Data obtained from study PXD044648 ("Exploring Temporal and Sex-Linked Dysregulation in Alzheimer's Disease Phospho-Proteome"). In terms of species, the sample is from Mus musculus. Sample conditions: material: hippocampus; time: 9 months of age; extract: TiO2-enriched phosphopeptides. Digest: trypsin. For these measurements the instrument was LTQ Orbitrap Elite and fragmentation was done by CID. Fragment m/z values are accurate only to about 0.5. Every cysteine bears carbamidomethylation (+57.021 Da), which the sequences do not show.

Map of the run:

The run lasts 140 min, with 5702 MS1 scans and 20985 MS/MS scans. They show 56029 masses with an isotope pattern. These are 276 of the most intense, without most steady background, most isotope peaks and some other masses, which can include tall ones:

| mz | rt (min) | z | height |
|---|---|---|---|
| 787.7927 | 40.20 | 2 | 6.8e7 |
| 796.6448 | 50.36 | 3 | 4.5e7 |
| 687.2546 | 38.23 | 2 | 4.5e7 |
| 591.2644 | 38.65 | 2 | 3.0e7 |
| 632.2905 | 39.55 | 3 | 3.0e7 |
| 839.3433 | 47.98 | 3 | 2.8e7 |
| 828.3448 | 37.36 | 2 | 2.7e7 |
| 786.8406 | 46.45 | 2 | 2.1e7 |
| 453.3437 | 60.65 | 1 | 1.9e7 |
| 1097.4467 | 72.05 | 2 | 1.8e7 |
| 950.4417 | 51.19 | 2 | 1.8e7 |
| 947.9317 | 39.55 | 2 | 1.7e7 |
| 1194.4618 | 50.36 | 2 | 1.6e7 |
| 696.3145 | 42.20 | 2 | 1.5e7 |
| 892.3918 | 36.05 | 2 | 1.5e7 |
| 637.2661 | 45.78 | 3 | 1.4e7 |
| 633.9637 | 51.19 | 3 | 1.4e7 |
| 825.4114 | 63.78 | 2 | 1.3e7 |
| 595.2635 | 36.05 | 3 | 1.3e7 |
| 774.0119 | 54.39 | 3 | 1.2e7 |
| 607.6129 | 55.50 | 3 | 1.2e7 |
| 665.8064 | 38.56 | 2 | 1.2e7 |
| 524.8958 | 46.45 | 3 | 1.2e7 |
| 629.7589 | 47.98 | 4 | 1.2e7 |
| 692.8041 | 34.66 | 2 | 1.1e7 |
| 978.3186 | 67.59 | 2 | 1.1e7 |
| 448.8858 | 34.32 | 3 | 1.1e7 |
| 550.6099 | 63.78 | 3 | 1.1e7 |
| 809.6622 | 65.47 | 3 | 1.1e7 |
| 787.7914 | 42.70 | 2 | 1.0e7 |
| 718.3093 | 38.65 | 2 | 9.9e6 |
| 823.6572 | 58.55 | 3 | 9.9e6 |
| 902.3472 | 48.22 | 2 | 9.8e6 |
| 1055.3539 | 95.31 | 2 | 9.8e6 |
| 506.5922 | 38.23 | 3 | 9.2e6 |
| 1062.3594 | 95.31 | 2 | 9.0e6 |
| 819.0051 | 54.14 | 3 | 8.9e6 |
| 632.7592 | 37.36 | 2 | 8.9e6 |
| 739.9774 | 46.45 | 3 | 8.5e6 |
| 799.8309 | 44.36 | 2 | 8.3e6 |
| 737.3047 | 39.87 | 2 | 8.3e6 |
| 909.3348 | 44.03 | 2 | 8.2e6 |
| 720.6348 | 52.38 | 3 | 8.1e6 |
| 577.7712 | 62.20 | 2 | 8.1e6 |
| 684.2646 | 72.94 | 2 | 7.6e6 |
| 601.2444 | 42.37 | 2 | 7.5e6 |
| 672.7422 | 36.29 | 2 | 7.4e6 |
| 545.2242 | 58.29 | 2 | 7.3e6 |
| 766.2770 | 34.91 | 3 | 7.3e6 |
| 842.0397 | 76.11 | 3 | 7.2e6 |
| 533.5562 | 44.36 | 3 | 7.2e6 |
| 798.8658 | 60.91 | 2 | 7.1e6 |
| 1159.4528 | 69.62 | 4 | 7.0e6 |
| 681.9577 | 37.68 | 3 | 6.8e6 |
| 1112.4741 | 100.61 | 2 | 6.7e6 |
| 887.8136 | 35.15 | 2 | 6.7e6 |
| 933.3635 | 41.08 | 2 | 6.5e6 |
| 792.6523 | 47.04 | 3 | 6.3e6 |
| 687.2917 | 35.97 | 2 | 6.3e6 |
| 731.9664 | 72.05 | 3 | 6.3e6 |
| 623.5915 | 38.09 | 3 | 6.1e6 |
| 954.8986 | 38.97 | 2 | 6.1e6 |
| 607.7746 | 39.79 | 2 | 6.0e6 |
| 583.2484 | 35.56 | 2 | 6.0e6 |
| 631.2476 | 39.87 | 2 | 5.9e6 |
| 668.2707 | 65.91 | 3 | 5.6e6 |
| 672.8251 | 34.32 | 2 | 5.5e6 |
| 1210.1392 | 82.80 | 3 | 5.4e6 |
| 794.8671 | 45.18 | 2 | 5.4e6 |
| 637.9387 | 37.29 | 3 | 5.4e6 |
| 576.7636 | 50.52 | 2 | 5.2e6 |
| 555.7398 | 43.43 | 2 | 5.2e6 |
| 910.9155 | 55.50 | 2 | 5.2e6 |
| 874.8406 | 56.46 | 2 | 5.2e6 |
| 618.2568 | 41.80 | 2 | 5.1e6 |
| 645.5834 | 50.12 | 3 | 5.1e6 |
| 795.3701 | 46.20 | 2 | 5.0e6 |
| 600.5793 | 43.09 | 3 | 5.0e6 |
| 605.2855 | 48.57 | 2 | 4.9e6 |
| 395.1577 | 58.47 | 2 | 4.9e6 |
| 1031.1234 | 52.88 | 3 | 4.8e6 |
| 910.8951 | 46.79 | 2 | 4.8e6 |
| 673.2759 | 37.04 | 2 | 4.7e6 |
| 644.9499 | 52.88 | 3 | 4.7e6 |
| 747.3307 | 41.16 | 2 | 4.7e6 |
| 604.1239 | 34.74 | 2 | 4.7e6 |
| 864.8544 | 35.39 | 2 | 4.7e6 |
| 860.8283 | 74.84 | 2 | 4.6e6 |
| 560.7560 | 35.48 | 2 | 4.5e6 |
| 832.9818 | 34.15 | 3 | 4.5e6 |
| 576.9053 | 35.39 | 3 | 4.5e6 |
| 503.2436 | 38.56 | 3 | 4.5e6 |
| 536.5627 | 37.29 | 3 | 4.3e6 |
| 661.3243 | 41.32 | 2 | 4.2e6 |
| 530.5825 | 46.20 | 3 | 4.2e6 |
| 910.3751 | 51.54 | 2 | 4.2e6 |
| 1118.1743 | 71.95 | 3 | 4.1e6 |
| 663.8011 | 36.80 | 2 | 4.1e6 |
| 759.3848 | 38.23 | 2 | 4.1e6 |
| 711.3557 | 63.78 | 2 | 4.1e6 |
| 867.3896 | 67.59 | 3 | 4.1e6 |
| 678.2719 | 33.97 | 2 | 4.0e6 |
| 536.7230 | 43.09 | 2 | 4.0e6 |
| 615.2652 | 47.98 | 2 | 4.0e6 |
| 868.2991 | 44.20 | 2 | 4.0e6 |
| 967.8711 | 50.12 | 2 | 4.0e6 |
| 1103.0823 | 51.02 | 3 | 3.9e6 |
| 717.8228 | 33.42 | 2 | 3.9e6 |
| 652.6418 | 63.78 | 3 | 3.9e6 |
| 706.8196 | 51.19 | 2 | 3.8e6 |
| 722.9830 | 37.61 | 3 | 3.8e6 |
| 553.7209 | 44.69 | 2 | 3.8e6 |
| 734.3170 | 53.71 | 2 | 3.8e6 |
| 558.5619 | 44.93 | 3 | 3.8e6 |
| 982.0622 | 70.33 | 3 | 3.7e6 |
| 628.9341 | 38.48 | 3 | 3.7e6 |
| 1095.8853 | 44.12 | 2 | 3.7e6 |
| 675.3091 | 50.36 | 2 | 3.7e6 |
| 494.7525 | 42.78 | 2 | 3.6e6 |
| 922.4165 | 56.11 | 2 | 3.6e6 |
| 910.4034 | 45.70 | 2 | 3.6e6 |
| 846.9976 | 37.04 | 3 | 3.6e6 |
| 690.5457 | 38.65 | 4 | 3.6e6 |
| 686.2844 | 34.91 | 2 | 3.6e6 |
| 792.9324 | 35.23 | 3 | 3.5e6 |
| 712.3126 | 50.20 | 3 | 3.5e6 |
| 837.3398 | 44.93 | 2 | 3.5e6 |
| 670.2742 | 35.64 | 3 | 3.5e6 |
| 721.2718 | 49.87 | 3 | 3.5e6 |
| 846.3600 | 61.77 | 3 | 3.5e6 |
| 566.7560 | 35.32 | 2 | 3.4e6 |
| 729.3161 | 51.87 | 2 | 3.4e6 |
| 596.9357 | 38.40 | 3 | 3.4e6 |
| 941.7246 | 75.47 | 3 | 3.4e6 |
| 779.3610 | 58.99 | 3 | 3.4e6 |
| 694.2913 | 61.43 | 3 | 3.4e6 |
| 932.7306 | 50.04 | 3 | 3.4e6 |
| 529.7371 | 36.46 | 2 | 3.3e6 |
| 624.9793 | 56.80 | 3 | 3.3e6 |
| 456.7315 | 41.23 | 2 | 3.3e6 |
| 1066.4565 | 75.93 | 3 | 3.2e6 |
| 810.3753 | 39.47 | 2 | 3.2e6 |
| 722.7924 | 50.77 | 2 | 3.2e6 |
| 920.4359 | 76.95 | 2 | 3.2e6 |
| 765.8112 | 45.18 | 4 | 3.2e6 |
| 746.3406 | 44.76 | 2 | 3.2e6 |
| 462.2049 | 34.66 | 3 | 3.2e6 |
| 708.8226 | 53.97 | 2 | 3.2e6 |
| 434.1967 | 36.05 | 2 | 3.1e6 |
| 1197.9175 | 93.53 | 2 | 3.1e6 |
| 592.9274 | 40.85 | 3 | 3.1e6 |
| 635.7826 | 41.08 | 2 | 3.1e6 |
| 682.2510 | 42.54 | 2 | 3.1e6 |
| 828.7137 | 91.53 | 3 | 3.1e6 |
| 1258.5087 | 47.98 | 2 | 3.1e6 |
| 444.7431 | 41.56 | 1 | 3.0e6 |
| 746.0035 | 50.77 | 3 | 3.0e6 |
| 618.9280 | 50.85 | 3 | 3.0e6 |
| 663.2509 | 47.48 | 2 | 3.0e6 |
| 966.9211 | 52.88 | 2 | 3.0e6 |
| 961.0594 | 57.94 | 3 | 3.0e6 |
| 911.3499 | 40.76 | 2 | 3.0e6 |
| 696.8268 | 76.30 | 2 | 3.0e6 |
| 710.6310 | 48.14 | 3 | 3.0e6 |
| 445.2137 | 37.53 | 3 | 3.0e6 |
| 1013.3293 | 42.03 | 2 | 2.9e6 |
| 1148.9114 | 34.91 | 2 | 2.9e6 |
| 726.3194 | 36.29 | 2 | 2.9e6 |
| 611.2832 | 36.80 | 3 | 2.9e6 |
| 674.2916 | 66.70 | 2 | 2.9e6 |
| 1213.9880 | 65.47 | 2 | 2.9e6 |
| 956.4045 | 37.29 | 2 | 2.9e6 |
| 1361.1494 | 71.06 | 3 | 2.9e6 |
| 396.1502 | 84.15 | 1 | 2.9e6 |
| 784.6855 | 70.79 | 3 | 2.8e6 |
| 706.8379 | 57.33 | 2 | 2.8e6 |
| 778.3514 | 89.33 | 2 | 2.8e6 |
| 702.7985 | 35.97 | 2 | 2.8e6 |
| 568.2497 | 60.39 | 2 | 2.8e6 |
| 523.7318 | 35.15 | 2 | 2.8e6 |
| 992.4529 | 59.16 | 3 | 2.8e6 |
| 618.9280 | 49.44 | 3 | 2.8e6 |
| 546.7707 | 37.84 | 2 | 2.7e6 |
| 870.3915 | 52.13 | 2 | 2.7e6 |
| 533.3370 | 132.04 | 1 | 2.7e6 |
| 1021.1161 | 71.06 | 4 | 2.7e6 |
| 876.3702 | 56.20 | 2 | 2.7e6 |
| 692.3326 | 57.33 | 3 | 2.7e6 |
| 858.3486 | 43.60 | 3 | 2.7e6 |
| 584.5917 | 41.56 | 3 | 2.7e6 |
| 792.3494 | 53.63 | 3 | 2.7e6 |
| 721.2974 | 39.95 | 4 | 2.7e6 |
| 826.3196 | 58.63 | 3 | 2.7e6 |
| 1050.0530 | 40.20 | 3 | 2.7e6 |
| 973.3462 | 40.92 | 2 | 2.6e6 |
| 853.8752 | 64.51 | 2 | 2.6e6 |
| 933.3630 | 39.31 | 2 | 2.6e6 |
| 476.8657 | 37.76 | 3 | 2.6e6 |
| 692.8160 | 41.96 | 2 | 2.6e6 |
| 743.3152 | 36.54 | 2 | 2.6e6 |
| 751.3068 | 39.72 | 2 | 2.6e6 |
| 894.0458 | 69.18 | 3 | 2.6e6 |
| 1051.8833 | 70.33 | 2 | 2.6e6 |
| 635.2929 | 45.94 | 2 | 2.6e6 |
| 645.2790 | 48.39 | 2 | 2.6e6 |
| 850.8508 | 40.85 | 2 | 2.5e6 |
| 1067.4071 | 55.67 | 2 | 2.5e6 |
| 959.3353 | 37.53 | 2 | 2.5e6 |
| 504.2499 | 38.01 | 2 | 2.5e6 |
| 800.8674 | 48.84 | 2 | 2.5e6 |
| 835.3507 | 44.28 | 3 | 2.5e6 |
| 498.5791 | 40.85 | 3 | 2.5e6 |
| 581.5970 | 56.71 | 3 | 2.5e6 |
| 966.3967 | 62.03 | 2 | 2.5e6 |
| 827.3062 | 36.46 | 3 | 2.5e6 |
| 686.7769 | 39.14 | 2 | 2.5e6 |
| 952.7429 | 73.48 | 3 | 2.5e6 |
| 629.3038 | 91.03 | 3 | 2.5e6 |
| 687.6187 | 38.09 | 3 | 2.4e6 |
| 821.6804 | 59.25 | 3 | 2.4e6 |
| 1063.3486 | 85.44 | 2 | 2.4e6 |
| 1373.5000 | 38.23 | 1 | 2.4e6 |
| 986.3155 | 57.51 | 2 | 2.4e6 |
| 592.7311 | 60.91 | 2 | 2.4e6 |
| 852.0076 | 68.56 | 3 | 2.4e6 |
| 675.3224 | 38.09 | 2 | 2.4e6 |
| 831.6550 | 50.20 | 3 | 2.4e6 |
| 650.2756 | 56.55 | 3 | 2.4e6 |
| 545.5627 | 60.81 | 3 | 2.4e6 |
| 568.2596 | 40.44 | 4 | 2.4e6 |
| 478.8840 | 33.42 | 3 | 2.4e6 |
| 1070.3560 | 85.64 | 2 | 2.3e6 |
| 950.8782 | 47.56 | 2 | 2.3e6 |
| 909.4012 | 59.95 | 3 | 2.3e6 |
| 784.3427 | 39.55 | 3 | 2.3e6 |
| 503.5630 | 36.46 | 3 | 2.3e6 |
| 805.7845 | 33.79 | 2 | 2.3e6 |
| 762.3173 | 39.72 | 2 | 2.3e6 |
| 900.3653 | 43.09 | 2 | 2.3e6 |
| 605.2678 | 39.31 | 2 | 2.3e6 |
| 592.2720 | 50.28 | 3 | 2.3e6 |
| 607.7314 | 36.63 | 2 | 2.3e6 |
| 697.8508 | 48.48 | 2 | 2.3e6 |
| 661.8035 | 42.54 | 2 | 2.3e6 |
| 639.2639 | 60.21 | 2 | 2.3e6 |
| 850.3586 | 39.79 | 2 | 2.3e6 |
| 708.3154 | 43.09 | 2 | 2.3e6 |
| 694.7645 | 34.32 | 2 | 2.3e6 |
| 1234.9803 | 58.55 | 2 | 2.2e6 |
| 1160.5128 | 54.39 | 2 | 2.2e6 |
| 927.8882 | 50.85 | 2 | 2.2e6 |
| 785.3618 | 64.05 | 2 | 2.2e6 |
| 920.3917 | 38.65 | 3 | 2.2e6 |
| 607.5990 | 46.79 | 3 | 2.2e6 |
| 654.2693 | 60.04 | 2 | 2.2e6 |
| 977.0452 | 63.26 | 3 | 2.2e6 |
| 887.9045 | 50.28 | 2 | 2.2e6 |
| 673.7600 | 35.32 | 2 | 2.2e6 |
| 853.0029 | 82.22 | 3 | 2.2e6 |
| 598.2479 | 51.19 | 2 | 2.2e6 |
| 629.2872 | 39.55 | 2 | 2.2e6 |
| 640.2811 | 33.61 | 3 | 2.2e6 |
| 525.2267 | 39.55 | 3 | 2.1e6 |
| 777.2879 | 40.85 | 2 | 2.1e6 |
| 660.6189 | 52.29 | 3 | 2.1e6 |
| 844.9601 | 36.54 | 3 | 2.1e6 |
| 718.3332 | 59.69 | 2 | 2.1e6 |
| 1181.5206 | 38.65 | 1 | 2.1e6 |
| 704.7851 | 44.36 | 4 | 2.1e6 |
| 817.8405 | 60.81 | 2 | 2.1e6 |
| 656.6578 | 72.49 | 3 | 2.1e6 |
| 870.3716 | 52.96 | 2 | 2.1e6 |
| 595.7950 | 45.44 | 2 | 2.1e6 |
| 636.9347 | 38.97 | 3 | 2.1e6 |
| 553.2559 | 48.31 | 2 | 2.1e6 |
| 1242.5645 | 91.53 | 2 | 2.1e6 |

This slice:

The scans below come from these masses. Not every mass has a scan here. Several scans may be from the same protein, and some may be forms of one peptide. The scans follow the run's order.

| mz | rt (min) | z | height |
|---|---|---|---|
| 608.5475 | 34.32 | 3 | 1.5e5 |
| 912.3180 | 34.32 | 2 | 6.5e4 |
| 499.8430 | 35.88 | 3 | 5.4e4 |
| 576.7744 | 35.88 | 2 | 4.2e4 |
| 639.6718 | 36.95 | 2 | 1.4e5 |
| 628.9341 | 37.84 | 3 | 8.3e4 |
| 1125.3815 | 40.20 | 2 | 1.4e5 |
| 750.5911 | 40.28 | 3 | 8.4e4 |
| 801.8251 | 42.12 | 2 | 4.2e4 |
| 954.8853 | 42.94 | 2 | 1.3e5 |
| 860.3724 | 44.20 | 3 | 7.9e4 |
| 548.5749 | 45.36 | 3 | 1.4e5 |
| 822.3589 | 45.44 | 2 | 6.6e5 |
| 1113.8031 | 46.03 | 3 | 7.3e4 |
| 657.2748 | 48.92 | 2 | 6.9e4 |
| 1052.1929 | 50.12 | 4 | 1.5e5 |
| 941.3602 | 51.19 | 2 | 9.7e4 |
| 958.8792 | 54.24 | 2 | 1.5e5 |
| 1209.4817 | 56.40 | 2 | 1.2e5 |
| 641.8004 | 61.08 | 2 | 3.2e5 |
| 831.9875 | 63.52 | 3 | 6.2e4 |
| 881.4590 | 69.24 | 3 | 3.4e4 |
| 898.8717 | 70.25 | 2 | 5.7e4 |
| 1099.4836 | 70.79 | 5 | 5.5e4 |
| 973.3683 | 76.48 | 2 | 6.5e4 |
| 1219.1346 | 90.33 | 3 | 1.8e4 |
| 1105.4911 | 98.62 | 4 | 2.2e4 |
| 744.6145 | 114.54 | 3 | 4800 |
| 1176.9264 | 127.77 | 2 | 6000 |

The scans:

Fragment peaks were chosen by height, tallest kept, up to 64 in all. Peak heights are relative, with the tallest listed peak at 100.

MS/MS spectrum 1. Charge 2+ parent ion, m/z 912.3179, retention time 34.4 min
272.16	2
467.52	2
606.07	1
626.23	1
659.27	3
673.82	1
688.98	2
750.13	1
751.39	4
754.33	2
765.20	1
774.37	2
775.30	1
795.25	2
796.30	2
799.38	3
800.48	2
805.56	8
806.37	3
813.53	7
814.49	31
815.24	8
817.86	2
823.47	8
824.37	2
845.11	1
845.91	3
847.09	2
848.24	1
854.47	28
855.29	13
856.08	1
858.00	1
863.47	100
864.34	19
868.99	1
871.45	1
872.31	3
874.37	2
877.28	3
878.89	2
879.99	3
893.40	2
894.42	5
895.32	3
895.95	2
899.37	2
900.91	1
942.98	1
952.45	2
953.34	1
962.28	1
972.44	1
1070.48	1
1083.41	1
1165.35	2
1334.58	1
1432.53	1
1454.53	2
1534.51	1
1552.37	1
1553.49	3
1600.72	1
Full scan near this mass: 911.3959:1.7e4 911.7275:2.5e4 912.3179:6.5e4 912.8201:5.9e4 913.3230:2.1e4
Hits:
1. HSS(ph)PHQS(ph)EDEEEPR 95%
Assigned peaks: precursor-H3PO4^2+ (863.47); b7-H3PO4 (823.47); y12-H3PO4^2+ (751.39); y5 (659.27); y6 (774.37); b9 (1165.35); b7-H3PO4 isotope (824.37); b12-H3PO4 (1454.53); y11-H3PO4 (1334.58); y6 isotope (775.30); y8-H3PO4 (972.44)

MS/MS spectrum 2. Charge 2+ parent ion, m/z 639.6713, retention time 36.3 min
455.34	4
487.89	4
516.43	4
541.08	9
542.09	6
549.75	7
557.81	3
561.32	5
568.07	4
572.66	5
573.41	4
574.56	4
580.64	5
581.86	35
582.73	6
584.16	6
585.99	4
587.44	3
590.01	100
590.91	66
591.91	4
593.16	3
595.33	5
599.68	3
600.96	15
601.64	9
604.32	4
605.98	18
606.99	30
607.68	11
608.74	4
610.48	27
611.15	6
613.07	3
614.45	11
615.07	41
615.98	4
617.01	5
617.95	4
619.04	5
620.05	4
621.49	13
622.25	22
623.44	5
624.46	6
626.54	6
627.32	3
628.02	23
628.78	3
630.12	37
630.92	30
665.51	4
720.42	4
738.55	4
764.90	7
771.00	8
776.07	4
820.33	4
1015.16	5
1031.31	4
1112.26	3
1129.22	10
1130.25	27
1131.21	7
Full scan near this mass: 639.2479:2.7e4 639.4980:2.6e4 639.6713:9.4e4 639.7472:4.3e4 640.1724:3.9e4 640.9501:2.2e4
Hits:
1. EEDES(ph)DDDNM 90%
Assigned peaks: b9 (1129.22); b8 (1015.16); b9-H3PO4 (1031.31); b9-NH3 (1112.26)

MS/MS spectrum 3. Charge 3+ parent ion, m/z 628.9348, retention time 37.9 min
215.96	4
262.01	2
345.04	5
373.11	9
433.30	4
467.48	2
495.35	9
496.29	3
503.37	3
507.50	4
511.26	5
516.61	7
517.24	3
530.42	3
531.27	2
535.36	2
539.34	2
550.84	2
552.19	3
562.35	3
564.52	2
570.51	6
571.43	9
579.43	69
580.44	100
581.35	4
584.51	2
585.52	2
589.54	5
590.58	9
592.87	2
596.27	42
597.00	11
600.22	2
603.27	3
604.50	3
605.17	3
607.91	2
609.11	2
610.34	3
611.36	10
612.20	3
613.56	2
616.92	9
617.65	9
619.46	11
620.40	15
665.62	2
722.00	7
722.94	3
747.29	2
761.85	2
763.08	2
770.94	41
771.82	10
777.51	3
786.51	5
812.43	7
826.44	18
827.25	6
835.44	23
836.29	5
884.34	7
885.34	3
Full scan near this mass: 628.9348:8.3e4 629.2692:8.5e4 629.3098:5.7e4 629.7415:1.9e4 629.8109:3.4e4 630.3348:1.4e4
Hits:
1. SQEPISNDQKVS(ph)DDDK 55%
2. SQEPIS(ph)NDQKVSDDDK 40%
The fragments leave the site open.
Assigned peaks, assuming the first: precursor-H3PO4^3+ (596.27); y13^2+ (770.94); y14^2+ (835.44); y14-H2O^2+ (826.44); y11-H3PO4^2+ (616.92); b14^2+ (812.43); b3 (345.04); y14-H3PO4^2+ (786.51); b2 (215.96); y2 (262.01)

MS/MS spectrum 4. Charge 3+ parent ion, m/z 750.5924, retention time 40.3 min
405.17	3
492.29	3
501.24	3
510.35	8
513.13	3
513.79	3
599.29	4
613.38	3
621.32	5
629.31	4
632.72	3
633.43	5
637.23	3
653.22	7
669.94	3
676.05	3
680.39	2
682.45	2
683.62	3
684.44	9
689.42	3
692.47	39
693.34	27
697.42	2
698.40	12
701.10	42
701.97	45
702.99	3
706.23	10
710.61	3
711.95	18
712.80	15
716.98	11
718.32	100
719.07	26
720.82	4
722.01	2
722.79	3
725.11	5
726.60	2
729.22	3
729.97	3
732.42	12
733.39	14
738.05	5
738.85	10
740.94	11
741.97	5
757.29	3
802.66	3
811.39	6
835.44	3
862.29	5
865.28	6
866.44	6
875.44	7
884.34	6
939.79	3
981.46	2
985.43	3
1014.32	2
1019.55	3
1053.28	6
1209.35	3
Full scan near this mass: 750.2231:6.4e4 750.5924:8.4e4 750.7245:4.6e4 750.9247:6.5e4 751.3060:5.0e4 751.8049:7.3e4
Hits:
1. EELEQQT(ph)DGDCDEEDDDK 99%
Assigned peaks: precursor-H3PO4^3+ (718.32); b12-H3PO4^2+ (701.97); y12-H3PO4^2+ (698.40); b11-H2O^2+ (684.44); y14^2+ (875.44); y7 (865.28); y13^2+ (811.39); b8 (1053.28); y5 (621.32); y10^2+ (599.29); b5 (629.31); y15^2+ (939.79); b4 (501.24); y4 (492.29); b6 (757.29)

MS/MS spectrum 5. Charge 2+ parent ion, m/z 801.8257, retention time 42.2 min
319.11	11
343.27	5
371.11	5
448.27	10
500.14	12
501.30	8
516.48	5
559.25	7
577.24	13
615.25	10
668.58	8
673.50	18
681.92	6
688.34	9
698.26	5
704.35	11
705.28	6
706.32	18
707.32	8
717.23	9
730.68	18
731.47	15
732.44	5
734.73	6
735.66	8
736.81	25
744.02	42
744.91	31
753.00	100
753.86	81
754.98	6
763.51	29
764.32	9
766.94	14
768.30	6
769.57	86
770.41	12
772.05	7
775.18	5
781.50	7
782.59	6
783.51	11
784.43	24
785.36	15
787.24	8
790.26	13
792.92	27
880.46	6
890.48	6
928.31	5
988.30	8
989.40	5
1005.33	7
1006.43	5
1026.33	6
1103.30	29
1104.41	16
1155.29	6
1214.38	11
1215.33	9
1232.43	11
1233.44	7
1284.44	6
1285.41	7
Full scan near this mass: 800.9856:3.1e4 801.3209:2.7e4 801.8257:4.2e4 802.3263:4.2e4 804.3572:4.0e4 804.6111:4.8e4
Hits:
1. AADLEDT(ph)TEEETAK 70%
2. AADLEDTT(ph)EEETAK 30%
The fragments leave the site open.
Assigned peaks, assuming the first: precursor-H3PO4^2+ (753.00); y9 (1103.30); precursor-H2O^2+ (792.92); y12^2+ (730.68); y6 (706.32); y11^2+ (673.50); y9 isotope (1104.41); y5 (577.24); y7-NH3 (790.26); b5 (500.14); y10-H2O (1214.38); y10 (1232.43); y3 (319.11); b6 (615.25); y4 (448.27); y10-H2O isotope (1215.33); y6-H2O (688.34); y8 (988.30); y6 isotope (707.32); y9-H3PO4 (1005.33); y10 isotope (1233.44); y5-H2O (559.25); y8-H3PO4 (890.48); b10 (1155.29); b11 (1284.44); y12-H3PO4^2+ (681.92); a7 (768.30); b9 (1026.33); y8 isotope (989.40); y9-H3PO4 isotope (1006.43); b7-H3PO4 (698.26); b9-H3PO4 (928.31); a4 (343.27); b4 (371.11)

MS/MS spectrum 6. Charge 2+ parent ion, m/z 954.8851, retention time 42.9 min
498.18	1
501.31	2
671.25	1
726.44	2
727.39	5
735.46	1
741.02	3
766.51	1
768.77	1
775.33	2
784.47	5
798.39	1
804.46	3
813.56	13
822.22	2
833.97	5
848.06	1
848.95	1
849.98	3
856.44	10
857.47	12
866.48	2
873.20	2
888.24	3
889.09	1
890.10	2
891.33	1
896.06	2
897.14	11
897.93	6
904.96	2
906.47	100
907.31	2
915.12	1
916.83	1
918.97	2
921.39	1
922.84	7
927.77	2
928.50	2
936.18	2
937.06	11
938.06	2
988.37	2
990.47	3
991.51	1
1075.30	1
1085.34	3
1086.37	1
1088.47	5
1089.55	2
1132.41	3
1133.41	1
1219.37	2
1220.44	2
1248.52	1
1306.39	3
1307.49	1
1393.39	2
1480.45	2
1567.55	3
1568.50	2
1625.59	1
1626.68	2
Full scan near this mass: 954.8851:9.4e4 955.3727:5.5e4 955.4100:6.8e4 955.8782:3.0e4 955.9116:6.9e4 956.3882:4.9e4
Hits:
1. ELVSSSSSGSDSDS(ph)EVEK 70%
2. ELVSSSSSGSDS(ph)DSEVEK 20%
The fragments leave the site open.
Assigned peaks, assuming the first: y16^2+ (833.97); y15^2+ (784.47); y10 (1132.41); y15 (1567.55); y12 (1306.39); y11 (1219.37); y7-H3PO4 (775.33); y10 isotope (1133.41); b10 (921.39); y5 (671.25); b14-H3PO4 (1307.49)

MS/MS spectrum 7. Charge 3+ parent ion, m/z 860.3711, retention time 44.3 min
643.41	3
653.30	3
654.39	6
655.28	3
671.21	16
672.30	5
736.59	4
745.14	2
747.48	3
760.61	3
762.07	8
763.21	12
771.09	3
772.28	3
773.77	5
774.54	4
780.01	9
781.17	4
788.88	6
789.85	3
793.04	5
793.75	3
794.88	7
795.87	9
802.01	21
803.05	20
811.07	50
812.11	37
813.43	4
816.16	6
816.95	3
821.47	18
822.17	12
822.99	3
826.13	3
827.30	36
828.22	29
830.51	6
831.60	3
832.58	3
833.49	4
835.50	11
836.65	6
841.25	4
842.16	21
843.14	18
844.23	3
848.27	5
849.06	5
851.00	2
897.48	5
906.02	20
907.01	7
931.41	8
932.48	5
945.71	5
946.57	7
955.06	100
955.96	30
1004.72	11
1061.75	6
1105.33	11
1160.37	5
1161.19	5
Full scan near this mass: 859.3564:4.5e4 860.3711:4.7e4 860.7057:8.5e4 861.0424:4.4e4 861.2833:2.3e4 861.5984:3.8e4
Hits:
1. LEQSNVPEGPGSGTGDESS(ph)GPRGER 30%
2. LEQSNVPEGPGSGTGDES(ph)SGPRGER 25%
3. LEQSNVPEGPGS(ph)GTGDESSGPRGER 20%
4. LEQSNVPEGPGSGT(ph)GDESSGPRGER 10%
The fragments leave the site open.
Assigned peaks, assuming the first: y19^2+ or b19^2+ (955.06); y17^2+ (842.16); b19-H3PO4^2+ or y19-H3PO4^2+ (906.02); y6 or b6 (671.21); b16^2+ (763.21); y22^2+ (1105.33); y20^2+ (1004.72); y23^3+ (780.01); b8 (897.48)

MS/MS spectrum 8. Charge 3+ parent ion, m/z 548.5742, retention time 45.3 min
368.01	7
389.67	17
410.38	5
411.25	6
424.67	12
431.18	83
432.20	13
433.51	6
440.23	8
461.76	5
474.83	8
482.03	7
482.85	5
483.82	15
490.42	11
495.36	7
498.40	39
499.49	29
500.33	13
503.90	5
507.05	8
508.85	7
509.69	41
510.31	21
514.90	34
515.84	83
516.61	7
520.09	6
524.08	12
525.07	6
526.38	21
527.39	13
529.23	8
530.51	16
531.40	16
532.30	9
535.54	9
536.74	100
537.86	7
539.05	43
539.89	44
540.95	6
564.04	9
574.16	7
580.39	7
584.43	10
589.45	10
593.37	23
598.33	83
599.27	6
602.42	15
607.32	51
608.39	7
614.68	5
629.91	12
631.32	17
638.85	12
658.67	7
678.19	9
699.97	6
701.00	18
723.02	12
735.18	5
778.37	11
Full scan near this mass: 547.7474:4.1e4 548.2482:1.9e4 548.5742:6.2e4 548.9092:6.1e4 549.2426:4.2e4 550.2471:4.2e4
Hits:
1. GET(ph)PVNSTM(ox)SIGQAR 95%
Assigned peaks: b11-H2O^2+ (598.33); precursor-H3PO4^3+ (515.84); y4 (431.18); b11^2+ (607.32); b9-H2O^2+ (498.40); y7^2+ (389.67); y6 (631.32); y9^2+ (483.82); y4 isotope (432.20); y12^2+ (638.85); y7 (778.37); b6 (678.19); y8^2+ (440.23); b3 (368.01); b6-H3PO4 (580.39)

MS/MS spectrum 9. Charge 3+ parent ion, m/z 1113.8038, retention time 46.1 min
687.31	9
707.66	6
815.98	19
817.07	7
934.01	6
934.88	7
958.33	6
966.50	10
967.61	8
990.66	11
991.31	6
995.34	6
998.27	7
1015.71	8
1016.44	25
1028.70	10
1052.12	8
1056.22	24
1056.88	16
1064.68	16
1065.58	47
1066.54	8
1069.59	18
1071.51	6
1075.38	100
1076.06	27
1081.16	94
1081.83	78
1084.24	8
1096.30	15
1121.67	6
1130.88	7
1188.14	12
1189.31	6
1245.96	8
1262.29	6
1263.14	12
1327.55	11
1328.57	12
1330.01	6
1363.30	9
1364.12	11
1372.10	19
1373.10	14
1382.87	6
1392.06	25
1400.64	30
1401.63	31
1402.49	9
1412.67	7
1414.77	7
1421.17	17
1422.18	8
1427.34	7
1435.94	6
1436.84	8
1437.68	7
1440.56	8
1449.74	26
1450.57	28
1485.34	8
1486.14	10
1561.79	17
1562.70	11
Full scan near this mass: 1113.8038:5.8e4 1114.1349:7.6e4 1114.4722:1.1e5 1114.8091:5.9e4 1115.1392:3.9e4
Hits:
1. VSALAGPSSDDENEEES(ph)KPEKEDEPQEDAK 45%
2. VSALAGPSS(ph)DDENEEESKPEKEDEPQEDAK 25%
3. VSALAGPS(ph)SDDENEEESKPEKEDEPQEDAK 20%
The fragments leave the site open.
Assigned peaks, assuming the first: precursor-H3PO4^3+ (1081.16); b20^2+ (1076.06); y25^2+ (1449.74); y7 (815.98); b28^2+ (1561.79); y24^2+ (1421.17); y18-H3PO4^2+ (1056.88); y10 (1188.14); y22^2+ (1328.57); y25^3+ (966.50); y7 isotope (817.07); y26-H3PO4^2+ (1435.94); y12^2+ (707.66); y10 isotope (1189.31); b23^2+ (1262.29)

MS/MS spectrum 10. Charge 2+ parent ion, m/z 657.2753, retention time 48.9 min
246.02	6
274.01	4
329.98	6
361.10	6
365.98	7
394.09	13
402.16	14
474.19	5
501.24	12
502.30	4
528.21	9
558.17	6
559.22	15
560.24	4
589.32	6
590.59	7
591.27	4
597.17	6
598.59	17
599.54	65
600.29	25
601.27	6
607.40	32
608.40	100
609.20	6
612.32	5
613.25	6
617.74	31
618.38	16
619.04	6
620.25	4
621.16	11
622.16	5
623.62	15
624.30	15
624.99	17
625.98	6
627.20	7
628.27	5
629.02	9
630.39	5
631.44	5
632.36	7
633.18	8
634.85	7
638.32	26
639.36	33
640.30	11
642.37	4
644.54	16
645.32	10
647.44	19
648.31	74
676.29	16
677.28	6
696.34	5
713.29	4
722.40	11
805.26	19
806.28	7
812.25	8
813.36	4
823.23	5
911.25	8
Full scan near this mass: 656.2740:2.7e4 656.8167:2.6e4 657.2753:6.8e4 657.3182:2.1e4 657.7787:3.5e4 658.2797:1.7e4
Hits:
1. QNS(ph)VESDLDAR 98%
Assigned peaks: precursor-H3PO4^2+ (608.40); precursor-H2O^2+ (648.31); b5 (638.32); y7 (805.26); y6 (676.29); b5-NH3 (621.16); a7 (812.25); y7 isotope (806.28); b6-H3PO4 (627.20); y6 isotope (677.28); y2 (246.02); y5 (589.32); y3 (361.10); b7-NH3 (823.23); b5-NH3 isotope (622.16); y4 (474.19)

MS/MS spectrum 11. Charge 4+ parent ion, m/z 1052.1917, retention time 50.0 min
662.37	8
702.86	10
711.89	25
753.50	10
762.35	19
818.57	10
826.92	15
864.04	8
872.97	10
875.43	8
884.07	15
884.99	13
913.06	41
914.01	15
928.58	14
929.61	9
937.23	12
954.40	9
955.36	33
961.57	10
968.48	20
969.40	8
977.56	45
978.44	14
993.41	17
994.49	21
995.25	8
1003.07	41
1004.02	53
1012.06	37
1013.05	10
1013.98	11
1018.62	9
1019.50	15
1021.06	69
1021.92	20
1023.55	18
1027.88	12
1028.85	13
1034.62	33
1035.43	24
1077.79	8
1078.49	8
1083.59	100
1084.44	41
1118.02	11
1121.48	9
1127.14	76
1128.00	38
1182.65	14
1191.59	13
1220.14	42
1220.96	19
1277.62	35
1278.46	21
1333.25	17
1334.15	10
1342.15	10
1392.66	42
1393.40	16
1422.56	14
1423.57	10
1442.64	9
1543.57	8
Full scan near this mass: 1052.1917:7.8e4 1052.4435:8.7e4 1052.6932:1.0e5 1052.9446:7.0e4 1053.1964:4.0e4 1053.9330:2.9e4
Hits:
1. HQPGQESTQQSDVTEDGESPEDPSGTEGQLS(ph)EEEKPEK 50%
2. HQPGQESTQQSDVTEDGESPEDPS(ph)GTEGQLSEEEKPEK 20%
3. HQPGQESTQQSDVTEDGESPEDPSGT(ph)EGQLSEEEKPEK 10%
4. anything else 20%
The fragments leave the site open.
Assigned peaks, assuming the first: y19^2+ (1083.59); y20^2+ (1127.14); b19^2+ (1021.06); b18^2+ (977.56); y22^2+ (1220.14); y25^2+ (1392.66); b17^2+ or y16^2+ (913.06); b19-H2O^2+ (1012.06); y23^2+ (1277.62); y19-H3PO4^2+ (1034.62); b13^2+ (711.89); b14^2+ or y21-H3PO4^3+ (762.35); b9 (993.41); y26-H3PO4^2+ (1393.40); b15^2+ (826.92); b22-H2O^2+ or y21-H2O^2+ (1182.65); b13 (1422.56); precursor-H3PO4^4+ (1027.88); y24^2+ (1342.15); b13 isotope (1423.57); b10 (1121.48); y28^2+ (1543.57); b12^2+ (662.37); b16-H2O^2+ (875.43)

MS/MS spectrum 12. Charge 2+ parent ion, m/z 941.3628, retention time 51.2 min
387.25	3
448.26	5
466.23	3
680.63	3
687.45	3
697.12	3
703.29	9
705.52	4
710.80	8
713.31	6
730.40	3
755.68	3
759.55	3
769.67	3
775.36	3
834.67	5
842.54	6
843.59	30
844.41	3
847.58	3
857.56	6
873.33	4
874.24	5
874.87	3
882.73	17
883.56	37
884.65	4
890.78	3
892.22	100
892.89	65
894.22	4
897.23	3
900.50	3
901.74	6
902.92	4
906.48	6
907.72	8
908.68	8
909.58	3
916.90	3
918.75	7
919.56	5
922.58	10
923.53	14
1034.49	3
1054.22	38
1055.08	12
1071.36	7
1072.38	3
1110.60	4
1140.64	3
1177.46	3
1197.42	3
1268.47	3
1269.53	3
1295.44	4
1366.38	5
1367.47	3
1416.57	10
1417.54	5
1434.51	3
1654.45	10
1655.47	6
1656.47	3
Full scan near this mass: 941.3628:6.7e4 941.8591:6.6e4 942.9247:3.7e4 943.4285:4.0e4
Hits:
1. ICLEAGS(ph)PTGSGDQS(ph)SR 40%
2. ICLEAGS(ph)PTGSGDQSS(ph)R 35%
3. ICLEAGS(ph)PTGS(ph)GDQSSR 20%
The fragments leave the site open.
Assigned peaks, assuming the first: precursor-H3PO4^2+ (892.22); y10 (1071.36); b7-H3PO4 (713.31); y13 (1366.38); y12 (1295.44); y8 (873.33); y10 isotope (1072.38); y8-H3PO4 (775.36); y13 isotope (1367.47); y13-H3PO4 (1268.47); y13-H3PO4 isotope (1269.53); b3 (387.25); y12-H3PO4 (1197.42)

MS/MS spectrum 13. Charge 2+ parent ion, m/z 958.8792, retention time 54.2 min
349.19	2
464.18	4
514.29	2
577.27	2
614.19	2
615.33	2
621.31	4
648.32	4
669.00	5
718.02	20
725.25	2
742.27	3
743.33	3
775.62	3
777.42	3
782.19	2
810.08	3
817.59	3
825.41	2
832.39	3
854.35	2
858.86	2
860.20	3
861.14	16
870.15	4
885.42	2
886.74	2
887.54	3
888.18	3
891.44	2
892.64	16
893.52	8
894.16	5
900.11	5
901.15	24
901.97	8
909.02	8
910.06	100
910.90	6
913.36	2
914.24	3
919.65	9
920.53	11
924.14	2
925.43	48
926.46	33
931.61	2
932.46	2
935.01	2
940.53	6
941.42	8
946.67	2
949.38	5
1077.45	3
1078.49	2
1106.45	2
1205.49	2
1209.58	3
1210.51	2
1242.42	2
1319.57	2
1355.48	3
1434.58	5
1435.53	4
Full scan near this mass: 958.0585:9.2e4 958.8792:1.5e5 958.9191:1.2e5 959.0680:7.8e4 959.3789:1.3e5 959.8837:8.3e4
Hits:
1. S(ph)WEDNQQGDEALDTTK 99%
Assigned peaks: precursor-H3PO4^2+ (910.06); y13^2+ (718.02); y13 (1434.58); y9 (949.38); y4 (464.18); b7-H3PO4 (870.15); y6 (648.32); y7 (777.42); b12-H3PO4 (1355.48); y10 (1077.45); b6-H3PO4 (742.27); y11 (1205.49); y5 (577.27); y10 isotope (1078.49); y9-NH3 (932.46); y3 (349.19); b11-H3PO4 (1242.42); b5-H3PO4 (614.19)

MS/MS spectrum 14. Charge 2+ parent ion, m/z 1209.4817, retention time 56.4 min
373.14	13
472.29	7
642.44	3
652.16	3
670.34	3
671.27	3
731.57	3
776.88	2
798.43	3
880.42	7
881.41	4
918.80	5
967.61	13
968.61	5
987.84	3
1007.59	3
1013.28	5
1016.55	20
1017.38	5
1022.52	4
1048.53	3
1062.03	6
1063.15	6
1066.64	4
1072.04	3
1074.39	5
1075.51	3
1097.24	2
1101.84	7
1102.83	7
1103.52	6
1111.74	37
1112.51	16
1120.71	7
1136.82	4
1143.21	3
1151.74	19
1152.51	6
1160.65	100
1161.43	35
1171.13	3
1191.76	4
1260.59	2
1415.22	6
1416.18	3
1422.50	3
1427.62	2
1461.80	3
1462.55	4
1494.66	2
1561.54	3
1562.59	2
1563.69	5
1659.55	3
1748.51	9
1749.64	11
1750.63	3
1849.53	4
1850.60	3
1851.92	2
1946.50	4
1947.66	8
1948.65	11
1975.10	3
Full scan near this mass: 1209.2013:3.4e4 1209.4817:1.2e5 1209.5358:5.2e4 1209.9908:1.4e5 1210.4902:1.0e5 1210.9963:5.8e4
Hits:
1. SEAVGPEPGS(ph)S(ph)GEETSDAVVPEK 45%
2. SEAVGPEPGS(ph)SGEETS(ph)DAVVPEK 35%
3. SEAVGPEPGSS(ph)GEETS(ph)DAVVPEK 5%
4. SEAVGPEPGS(ph)SGEET(ph)SDAVVPEK 5%
The fragments leave the site open.
Assigned peaks, assuming the first: precursor-H3PO4^2+ (1160.65); y19^2+ (1016.55); y19-H3PO4^2+ (967.61); y3 (373.14); b18-H3PO4 (1749.64); b20-H3PO4 isotope (1948.65); y16 (1748.51); b20-H3PO4 (1947.66); y4 (472.29); b16-H3PO4 (1563.69); y10 (1074.39); b19 (1946.50); b18-H3PO4 isotope (1750.63); b7 (670.34); y10 isotope (1075.51); y18^2+ (987.84); b7-H2O (652.16); y12 (1260.59); y13 (1427.62)

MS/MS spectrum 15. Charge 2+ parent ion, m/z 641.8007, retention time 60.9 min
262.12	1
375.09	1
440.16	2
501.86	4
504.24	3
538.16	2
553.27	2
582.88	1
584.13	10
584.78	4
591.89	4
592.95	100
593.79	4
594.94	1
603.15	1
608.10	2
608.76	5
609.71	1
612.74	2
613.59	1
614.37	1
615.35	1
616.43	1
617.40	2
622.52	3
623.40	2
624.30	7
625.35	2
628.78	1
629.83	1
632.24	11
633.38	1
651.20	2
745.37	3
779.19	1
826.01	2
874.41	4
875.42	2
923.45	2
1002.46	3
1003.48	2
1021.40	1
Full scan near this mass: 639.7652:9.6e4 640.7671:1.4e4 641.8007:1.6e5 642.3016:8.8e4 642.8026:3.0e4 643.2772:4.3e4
Hits:
1. S(ph)IQEIQELDK 99%
Assigned peaks: precursor-H3PO4^2+ (592.95); y5 (632.24); y8^2+ (501.86); y7 (874.41); y4 (504.24); y8 (1002.46); y6 (745.37); b4 (538.16); b4-H3PO4 (440.16); b5-H3PO4 (553.27); y7 isotope (875.42); b8-H3PO4 (923.45); y5 isotope (633.38); y2 (262.12)

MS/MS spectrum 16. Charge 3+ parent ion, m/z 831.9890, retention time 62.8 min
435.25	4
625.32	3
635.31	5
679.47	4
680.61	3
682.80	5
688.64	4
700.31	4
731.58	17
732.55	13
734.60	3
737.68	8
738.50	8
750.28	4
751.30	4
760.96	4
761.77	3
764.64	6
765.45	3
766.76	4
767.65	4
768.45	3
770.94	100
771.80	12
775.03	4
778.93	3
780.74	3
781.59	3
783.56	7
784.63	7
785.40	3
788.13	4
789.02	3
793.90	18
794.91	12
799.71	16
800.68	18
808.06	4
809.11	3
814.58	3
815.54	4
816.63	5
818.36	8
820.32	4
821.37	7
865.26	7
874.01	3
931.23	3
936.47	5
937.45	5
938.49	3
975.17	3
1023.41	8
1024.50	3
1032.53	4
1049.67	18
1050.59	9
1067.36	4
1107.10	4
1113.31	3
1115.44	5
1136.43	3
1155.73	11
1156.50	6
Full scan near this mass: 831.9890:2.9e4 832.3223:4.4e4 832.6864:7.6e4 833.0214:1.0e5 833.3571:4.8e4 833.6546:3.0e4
Hits:
1. RYEPY(ph)GM(ox)YSDDDANSDASSVR 20%
2. RY(ph)EPYGM(ox)YSDDDANSDASSVR 5%
3. RYEPYGM(ox)YS(ph)DDDANSDASSVR 5%
4. RYEPYGM(ox)Y(ph)SDDDANSDASSVR 5%
5. anything else 65%
The fragments leave the site open.
Assigned peaks, assuming the first: y8-NH3 or a6 (818.36); y11 (1136.43)

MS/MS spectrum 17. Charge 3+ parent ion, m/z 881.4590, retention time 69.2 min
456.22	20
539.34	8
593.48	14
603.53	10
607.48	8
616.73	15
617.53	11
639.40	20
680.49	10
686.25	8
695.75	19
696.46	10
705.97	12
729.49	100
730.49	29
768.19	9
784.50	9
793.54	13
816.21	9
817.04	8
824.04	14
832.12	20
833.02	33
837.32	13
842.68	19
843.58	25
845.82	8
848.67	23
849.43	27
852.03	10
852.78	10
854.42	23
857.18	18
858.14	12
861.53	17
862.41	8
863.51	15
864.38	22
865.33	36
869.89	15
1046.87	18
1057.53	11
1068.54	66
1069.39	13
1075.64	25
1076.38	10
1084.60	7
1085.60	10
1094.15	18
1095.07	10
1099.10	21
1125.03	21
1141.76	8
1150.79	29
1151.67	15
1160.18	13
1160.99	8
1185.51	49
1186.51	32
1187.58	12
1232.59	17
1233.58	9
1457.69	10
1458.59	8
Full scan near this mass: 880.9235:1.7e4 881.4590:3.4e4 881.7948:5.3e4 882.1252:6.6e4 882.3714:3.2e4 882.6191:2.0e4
Hits:
1. LLEHAEPAPVQPQPSS(ph)PQTVLPVK 80%
2. LLEHAEPAPVQPQPS(ph)SPQTVLPVK 15%
The fragments leave the site open.
Assigned peaks, assuming the first: y13^2+ (729.49); b11 (1185.51); b11 isotope (1186.51); b21^2+ (1150.79); y20^2+ (1075.64); y8-NH3 (864.38); y6-NH3 (639.40); y4 (456.22); y16-H3PO4^2+ or y15^2+ (842.68); b20^2+ (1094.15); y11 (1232.59); b8 (861.53); y11^2+ (616.73); y8-H2O (863.51); b11^2+ (593.48); y14^2+ (793.54); b13^2+ (705.97); b10 (1057.53); y13-H3PO4^2+ or y12^2+ (680.49); y13 (1457.69); y7 (784.50); y11 isotope (1233.58); b21-H2O^2+ (1141.76); b8 isotope (862.41); y13 isotope (1458.59)

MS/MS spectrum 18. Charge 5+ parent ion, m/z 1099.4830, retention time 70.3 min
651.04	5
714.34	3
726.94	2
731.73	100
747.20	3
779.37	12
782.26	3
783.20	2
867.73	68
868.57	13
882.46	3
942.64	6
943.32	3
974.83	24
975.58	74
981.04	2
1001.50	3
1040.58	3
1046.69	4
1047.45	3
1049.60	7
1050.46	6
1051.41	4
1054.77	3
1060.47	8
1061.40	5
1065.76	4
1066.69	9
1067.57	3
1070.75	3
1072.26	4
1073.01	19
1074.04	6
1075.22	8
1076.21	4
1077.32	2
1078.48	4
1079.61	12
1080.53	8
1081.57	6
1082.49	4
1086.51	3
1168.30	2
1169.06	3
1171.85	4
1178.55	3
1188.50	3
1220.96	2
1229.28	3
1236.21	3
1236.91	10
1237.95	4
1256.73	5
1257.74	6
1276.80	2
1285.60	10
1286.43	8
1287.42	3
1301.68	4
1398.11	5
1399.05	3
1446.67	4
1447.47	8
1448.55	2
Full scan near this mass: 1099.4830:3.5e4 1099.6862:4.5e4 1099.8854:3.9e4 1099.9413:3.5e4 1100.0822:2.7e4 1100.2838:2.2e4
Hits: none found

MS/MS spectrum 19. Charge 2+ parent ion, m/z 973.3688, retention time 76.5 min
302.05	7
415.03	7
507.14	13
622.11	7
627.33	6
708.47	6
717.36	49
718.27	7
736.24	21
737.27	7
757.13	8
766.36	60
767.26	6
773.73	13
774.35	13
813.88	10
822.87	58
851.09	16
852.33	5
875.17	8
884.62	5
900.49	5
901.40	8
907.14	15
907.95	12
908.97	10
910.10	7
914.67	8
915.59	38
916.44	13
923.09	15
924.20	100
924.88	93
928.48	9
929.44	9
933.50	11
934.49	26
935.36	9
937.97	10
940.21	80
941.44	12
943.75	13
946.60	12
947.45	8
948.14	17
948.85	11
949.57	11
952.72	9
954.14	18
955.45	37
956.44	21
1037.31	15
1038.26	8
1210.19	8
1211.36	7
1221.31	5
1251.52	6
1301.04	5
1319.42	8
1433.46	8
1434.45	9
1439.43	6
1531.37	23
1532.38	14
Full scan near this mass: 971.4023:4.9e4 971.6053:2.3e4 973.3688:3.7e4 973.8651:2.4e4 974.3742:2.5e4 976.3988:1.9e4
Hits:
1. WDLPDS(ph)DWDNDSSSAR 99%
Assigned peaks: precursor-H3PO4^2+ (924.20); y13^2+ (766.36); y14^2+ (822.87); y13-H3PO4^2+ (717.36); y13 (1531.37); y7 (736.24); y9 (1037.31); y13 isotope (1532.38); y5 (507.14); y14-H3PO4^2+ (773.73); y14-H2O^2+ (813.88); y12 (1434.45); b9 (1210.19); y11 (1319.42); y9 isotope (1038.26); y13-H3PO4 (1433.46); y13-H2O^2+ (757.13); b3 (415.03); y7 isotope (737.27); y6 (622.11); b2 (302.05); b9 isotope (1211.36); b11 (1439.43); b5 (627.33); y11-H3PO4 (1221.31)

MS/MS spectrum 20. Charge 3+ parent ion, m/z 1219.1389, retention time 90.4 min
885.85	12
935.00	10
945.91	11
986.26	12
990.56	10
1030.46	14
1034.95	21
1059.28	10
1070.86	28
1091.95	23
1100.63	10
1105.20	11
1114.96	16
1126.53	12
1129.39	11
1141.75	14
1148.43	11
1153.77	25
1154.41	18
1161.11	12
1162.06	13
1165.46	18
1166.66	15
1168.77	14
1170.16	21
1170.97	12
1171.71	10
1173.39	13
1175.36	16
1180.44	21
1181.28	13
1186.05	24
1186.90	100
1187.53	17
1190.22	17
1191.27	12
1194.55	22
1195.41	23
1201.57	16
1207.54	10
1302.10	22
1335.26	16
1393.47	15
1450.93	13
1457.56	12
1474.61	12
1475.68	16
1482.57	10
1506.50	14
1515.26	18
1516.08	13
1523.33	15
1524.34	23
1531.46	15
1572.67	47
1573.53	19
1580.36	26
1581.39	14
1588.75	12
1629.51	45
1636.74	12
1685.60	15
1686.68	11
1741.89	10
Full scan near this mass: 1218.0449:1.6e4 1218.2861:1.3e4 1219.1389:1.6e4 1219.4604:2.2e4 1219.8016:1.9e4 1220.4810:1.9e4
Hits:
1. DGLLLDEDEEEEEAAES(ph)EEDDNLS(ph)S(ph)VLHQR 60%
2. anything else 40%
Assigned peaks: precursor-H3PO4^3+ (1186.90); y12 or y25^2+ (1572.67); y26^2+ (1629.51); y16^2+ (1034.95); y24^2+ (1515.26); y27^2+ (1685.60); y12-H3PO4 (1474.61); y7 (986.26); b10 (1129.39)

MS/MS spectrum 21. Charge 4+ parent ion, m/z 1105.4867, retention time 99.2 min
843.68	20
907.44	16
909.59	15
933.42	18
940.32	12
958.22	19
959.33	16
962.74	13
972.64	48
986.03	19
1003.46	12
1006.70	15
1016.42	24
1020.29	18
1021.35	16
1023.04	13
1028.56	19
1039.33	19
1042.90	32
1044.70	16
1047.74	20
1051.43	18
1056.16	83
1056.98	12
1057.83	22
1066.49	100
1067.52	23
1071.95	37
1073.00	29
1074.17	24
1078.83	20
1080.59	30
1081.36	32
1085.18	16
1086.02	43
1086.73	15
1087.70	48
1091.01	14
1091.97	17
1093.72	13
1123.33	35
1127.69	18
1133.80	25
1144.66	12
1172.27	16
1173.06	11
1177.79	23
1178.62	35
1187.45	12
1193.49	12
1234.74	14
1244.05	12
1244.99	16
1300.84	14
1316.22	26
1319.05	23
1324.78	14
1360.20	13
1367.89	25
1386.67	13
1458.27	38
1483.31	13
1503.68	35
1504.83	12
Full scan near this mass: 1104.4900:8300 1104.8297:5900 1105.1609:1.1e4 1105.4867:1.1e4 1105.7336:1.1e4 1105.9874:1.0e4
Hits:
1. TSEFPTPLFSGPLEPVACGSVISEGS(ph)PLTEQEESS(ph)PSHDR isolated at M+1 50%
2. TSEFPTPLFSGPLEPVACGSVISEGS(ph)PLTEQEESSPS(ph)HDR isolated at M+1 10%
3. TSEFPTPLFSGPLEPVACGSVISEGS(ph)PLTEQEES(ph)SPSHDR isolated at M+1 10%
4. anything else 30%
The fragments leave the site open.
Assigned peaks, assuming the first: y18^2+ (1066.49); y26^3+ (972.64); b21^2+ (1087.70); y26^2+ (1458.27); y9 (1123.33); b14 (1503.68); b23-H2O^2+ (1178.62); precursor-H3PO4^4+ (1080.59); y23^2+ (1324.78); y24^2+ (1360.20); b14 isotope (1504.83)

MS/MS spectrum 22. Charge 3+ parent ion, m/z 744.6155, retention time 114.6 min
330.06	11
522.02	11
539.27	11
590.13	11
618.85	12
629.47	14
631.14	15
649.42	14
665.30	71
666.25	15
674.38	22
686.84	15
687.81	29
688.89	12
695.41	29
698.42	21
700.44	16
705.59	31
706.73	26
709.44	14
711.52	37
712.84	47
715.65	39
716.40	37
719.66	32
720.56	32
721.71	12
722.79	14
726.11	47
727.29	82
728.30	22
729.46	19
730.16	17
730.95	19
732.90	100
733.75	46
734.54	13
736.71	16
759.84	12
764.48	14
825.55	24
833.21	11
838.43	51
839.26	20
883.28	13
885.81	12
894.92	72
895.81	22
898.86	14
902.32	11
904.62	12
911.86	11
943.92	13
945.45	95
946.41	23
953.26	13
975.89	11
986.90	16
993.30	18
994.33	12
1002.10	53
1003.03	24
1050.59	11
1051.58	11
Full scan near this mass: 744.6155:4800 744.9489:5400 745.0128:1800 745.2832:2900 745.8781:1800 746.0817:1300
Hits: unidentified

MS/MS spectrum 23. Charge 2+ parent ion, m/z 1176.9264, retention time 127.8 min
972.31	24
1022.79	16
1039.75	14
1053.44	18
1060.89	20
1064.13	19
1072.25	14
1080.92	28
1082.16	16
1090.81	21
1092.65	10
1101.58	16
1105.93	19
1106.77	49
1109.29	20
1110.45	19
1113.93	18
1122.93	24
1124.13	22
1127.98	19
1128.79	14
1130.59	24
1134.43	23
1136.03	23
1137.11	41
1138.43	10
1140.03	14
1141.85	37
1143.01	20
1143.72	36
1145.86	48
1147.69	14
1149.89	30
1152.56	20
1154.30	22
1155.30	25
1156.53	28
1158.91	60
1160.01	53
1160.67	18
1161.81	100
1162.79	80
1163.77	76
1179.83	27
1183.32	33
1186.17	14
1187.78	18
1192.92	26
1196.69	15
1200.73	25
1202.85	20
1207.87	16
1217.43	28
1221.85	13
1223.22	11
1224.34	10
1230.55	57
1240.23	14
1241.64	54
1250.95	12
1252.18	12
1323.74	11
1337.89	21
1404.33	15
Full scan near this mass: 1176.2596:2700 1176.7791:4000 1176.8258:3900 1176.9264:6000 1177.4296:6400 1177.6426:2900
Hits:
1. DDDDIDLFGSDDEEES(ph)EEAK 35%
2. DDDDIDLFGS(ph)DDEEESEEAK 20%
3. anything else 45%
The fragments leave the site open.
Assigned peaks, assuming the first: y12 (1404.33)

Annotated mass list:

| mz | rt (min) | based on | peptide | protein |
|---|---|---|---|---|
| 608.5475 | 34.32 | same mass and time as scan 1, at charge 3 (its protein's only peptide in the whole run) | HSS(ph)PHQS(ph)EDEEEPR | Gys1 (rests on one peptide) |
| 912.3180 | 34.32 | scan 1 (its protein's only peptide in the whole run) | HSS(ph)PHQS(ph)EDEEEPR | Gys1 (rests on one peptide) |
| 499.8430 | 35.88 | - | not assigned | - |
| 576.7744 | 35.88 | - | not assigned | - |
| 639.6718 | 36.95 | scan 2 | EEDES(ph)DDDNM | Psma3 |
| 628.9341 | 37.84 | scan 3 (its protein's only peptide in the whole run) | SQEPISNDQKVS(ph)DDDK (site uncertain) | Mtdh (rests on one peptide) |
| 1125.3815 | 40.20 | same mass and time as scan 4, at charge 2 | EELEQQT(ph)DGDCDEEDDDK | Sec62 |
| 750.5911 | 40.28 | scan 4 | EELEQQT(ph)DGDCDEEDDDK | Sec62 |
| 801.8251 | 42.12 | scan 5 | AADLEDT(ph)TEEETAK (site uncertain) | Srpk2 |
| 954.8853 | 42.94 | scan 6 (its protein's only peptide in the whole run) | ELVSSSSSGSDSDS(ph)EVEK (site uncertain) | Sub1 (rests on one peptide) |
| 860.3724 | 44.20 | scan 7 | LEQSNVPEGPGSGTGDESS(ph)GPRGER (site uncertain) | Sptbn2 |
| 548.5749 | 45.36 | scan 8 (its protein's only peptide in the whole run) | GET(ph)PVNSTM(ox)SIGQAR | Gng3 (rests on one peptide) |
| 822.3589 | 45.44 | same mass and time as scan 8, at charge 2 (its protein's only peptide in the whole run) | GET(ph)PVNSTM(ox)SIGQAR | Gng3 (rests on one peptide) |
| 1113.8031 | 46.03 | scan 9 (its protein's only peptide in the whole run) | VSALAGPSSDDENEEES(ph)KPEKEDEPQEDAK (site uncertain) | Hectd1 (rests on one peptide) |
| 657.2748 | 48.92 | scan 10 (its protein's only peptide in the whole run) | QNS(ph)VESDLDAR | Bptf (rests on one peptide) |
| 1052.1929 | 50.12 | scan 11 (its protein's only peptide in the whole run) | HQPGQESTQQSDVTEDGESPEDPSGTEGQLS(ph)EEEKPEK (site uncertain) | Bscl2 (rests on one peptide) |
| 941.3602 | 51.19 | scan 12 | ICLEAGS(ph)PTGSGDQS(ph)SR (site uncertain) | Amer2 |
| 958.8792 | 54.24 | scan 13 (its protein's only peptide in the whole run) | S(ph)WEDNQQGDEALDTTK | Spock2 (rests on one peptide) |
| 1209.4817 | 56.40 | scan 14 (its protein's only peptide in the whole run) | SEAVGPEPGS(ph)S(ph)GEETSDAVVPEK (site uncertain) | Fam13c (rests on one peptide) |
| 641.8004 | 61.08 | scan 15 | S(ph)IQEIQELDK | Arhgdia |
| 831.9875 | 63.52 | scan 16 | RYEPY(ph)GM(ox)YSDDDANSDASSVR (only a guess) | Clasp1, if the peptide is right |
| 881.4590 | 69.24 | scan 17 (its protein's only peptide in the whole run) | LLEHAEPAPVQPQPSS(ph)PQTVLPVK (site uncertain) | Ube3b (rests on one peptide) |
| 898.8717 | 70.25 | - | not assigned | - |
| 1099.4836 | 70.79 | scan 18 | not assigned | - |
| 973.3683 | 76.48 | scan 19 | WDLPDS(ph)DWDNDSSSAR | Sptbn2 |
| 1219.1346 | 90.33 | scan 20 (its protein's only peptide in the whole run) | DGLLLDEDEEEEEAAES(ph)EEDDNLS(ph)S(ph)VLHQR (uncertain) | Abcc8, if the peptide is right (rests on one peptide) |
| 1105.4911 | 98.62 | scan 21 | TSEFPTPLFSGPLEPVACGSVISEGS(ph)PLTEQEESS(ph)PSHDR isolated at M+1 (only a guess) | Srpk2, if the peptide is right |
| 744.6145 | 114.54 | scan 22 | not assigned | - |
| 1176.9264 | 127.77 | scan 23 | DDDDIDLFGSDDEEES(ph)EEAK (only a guess) | Eef1b, if the peptide is right |

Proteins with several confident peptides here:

- Scans 7 and 19: 2 peptides of Spectrin beta chain (Sptbn2, Q68FG2). These scans cover residues 26-41 and 2158-2182 of its 2388 residues.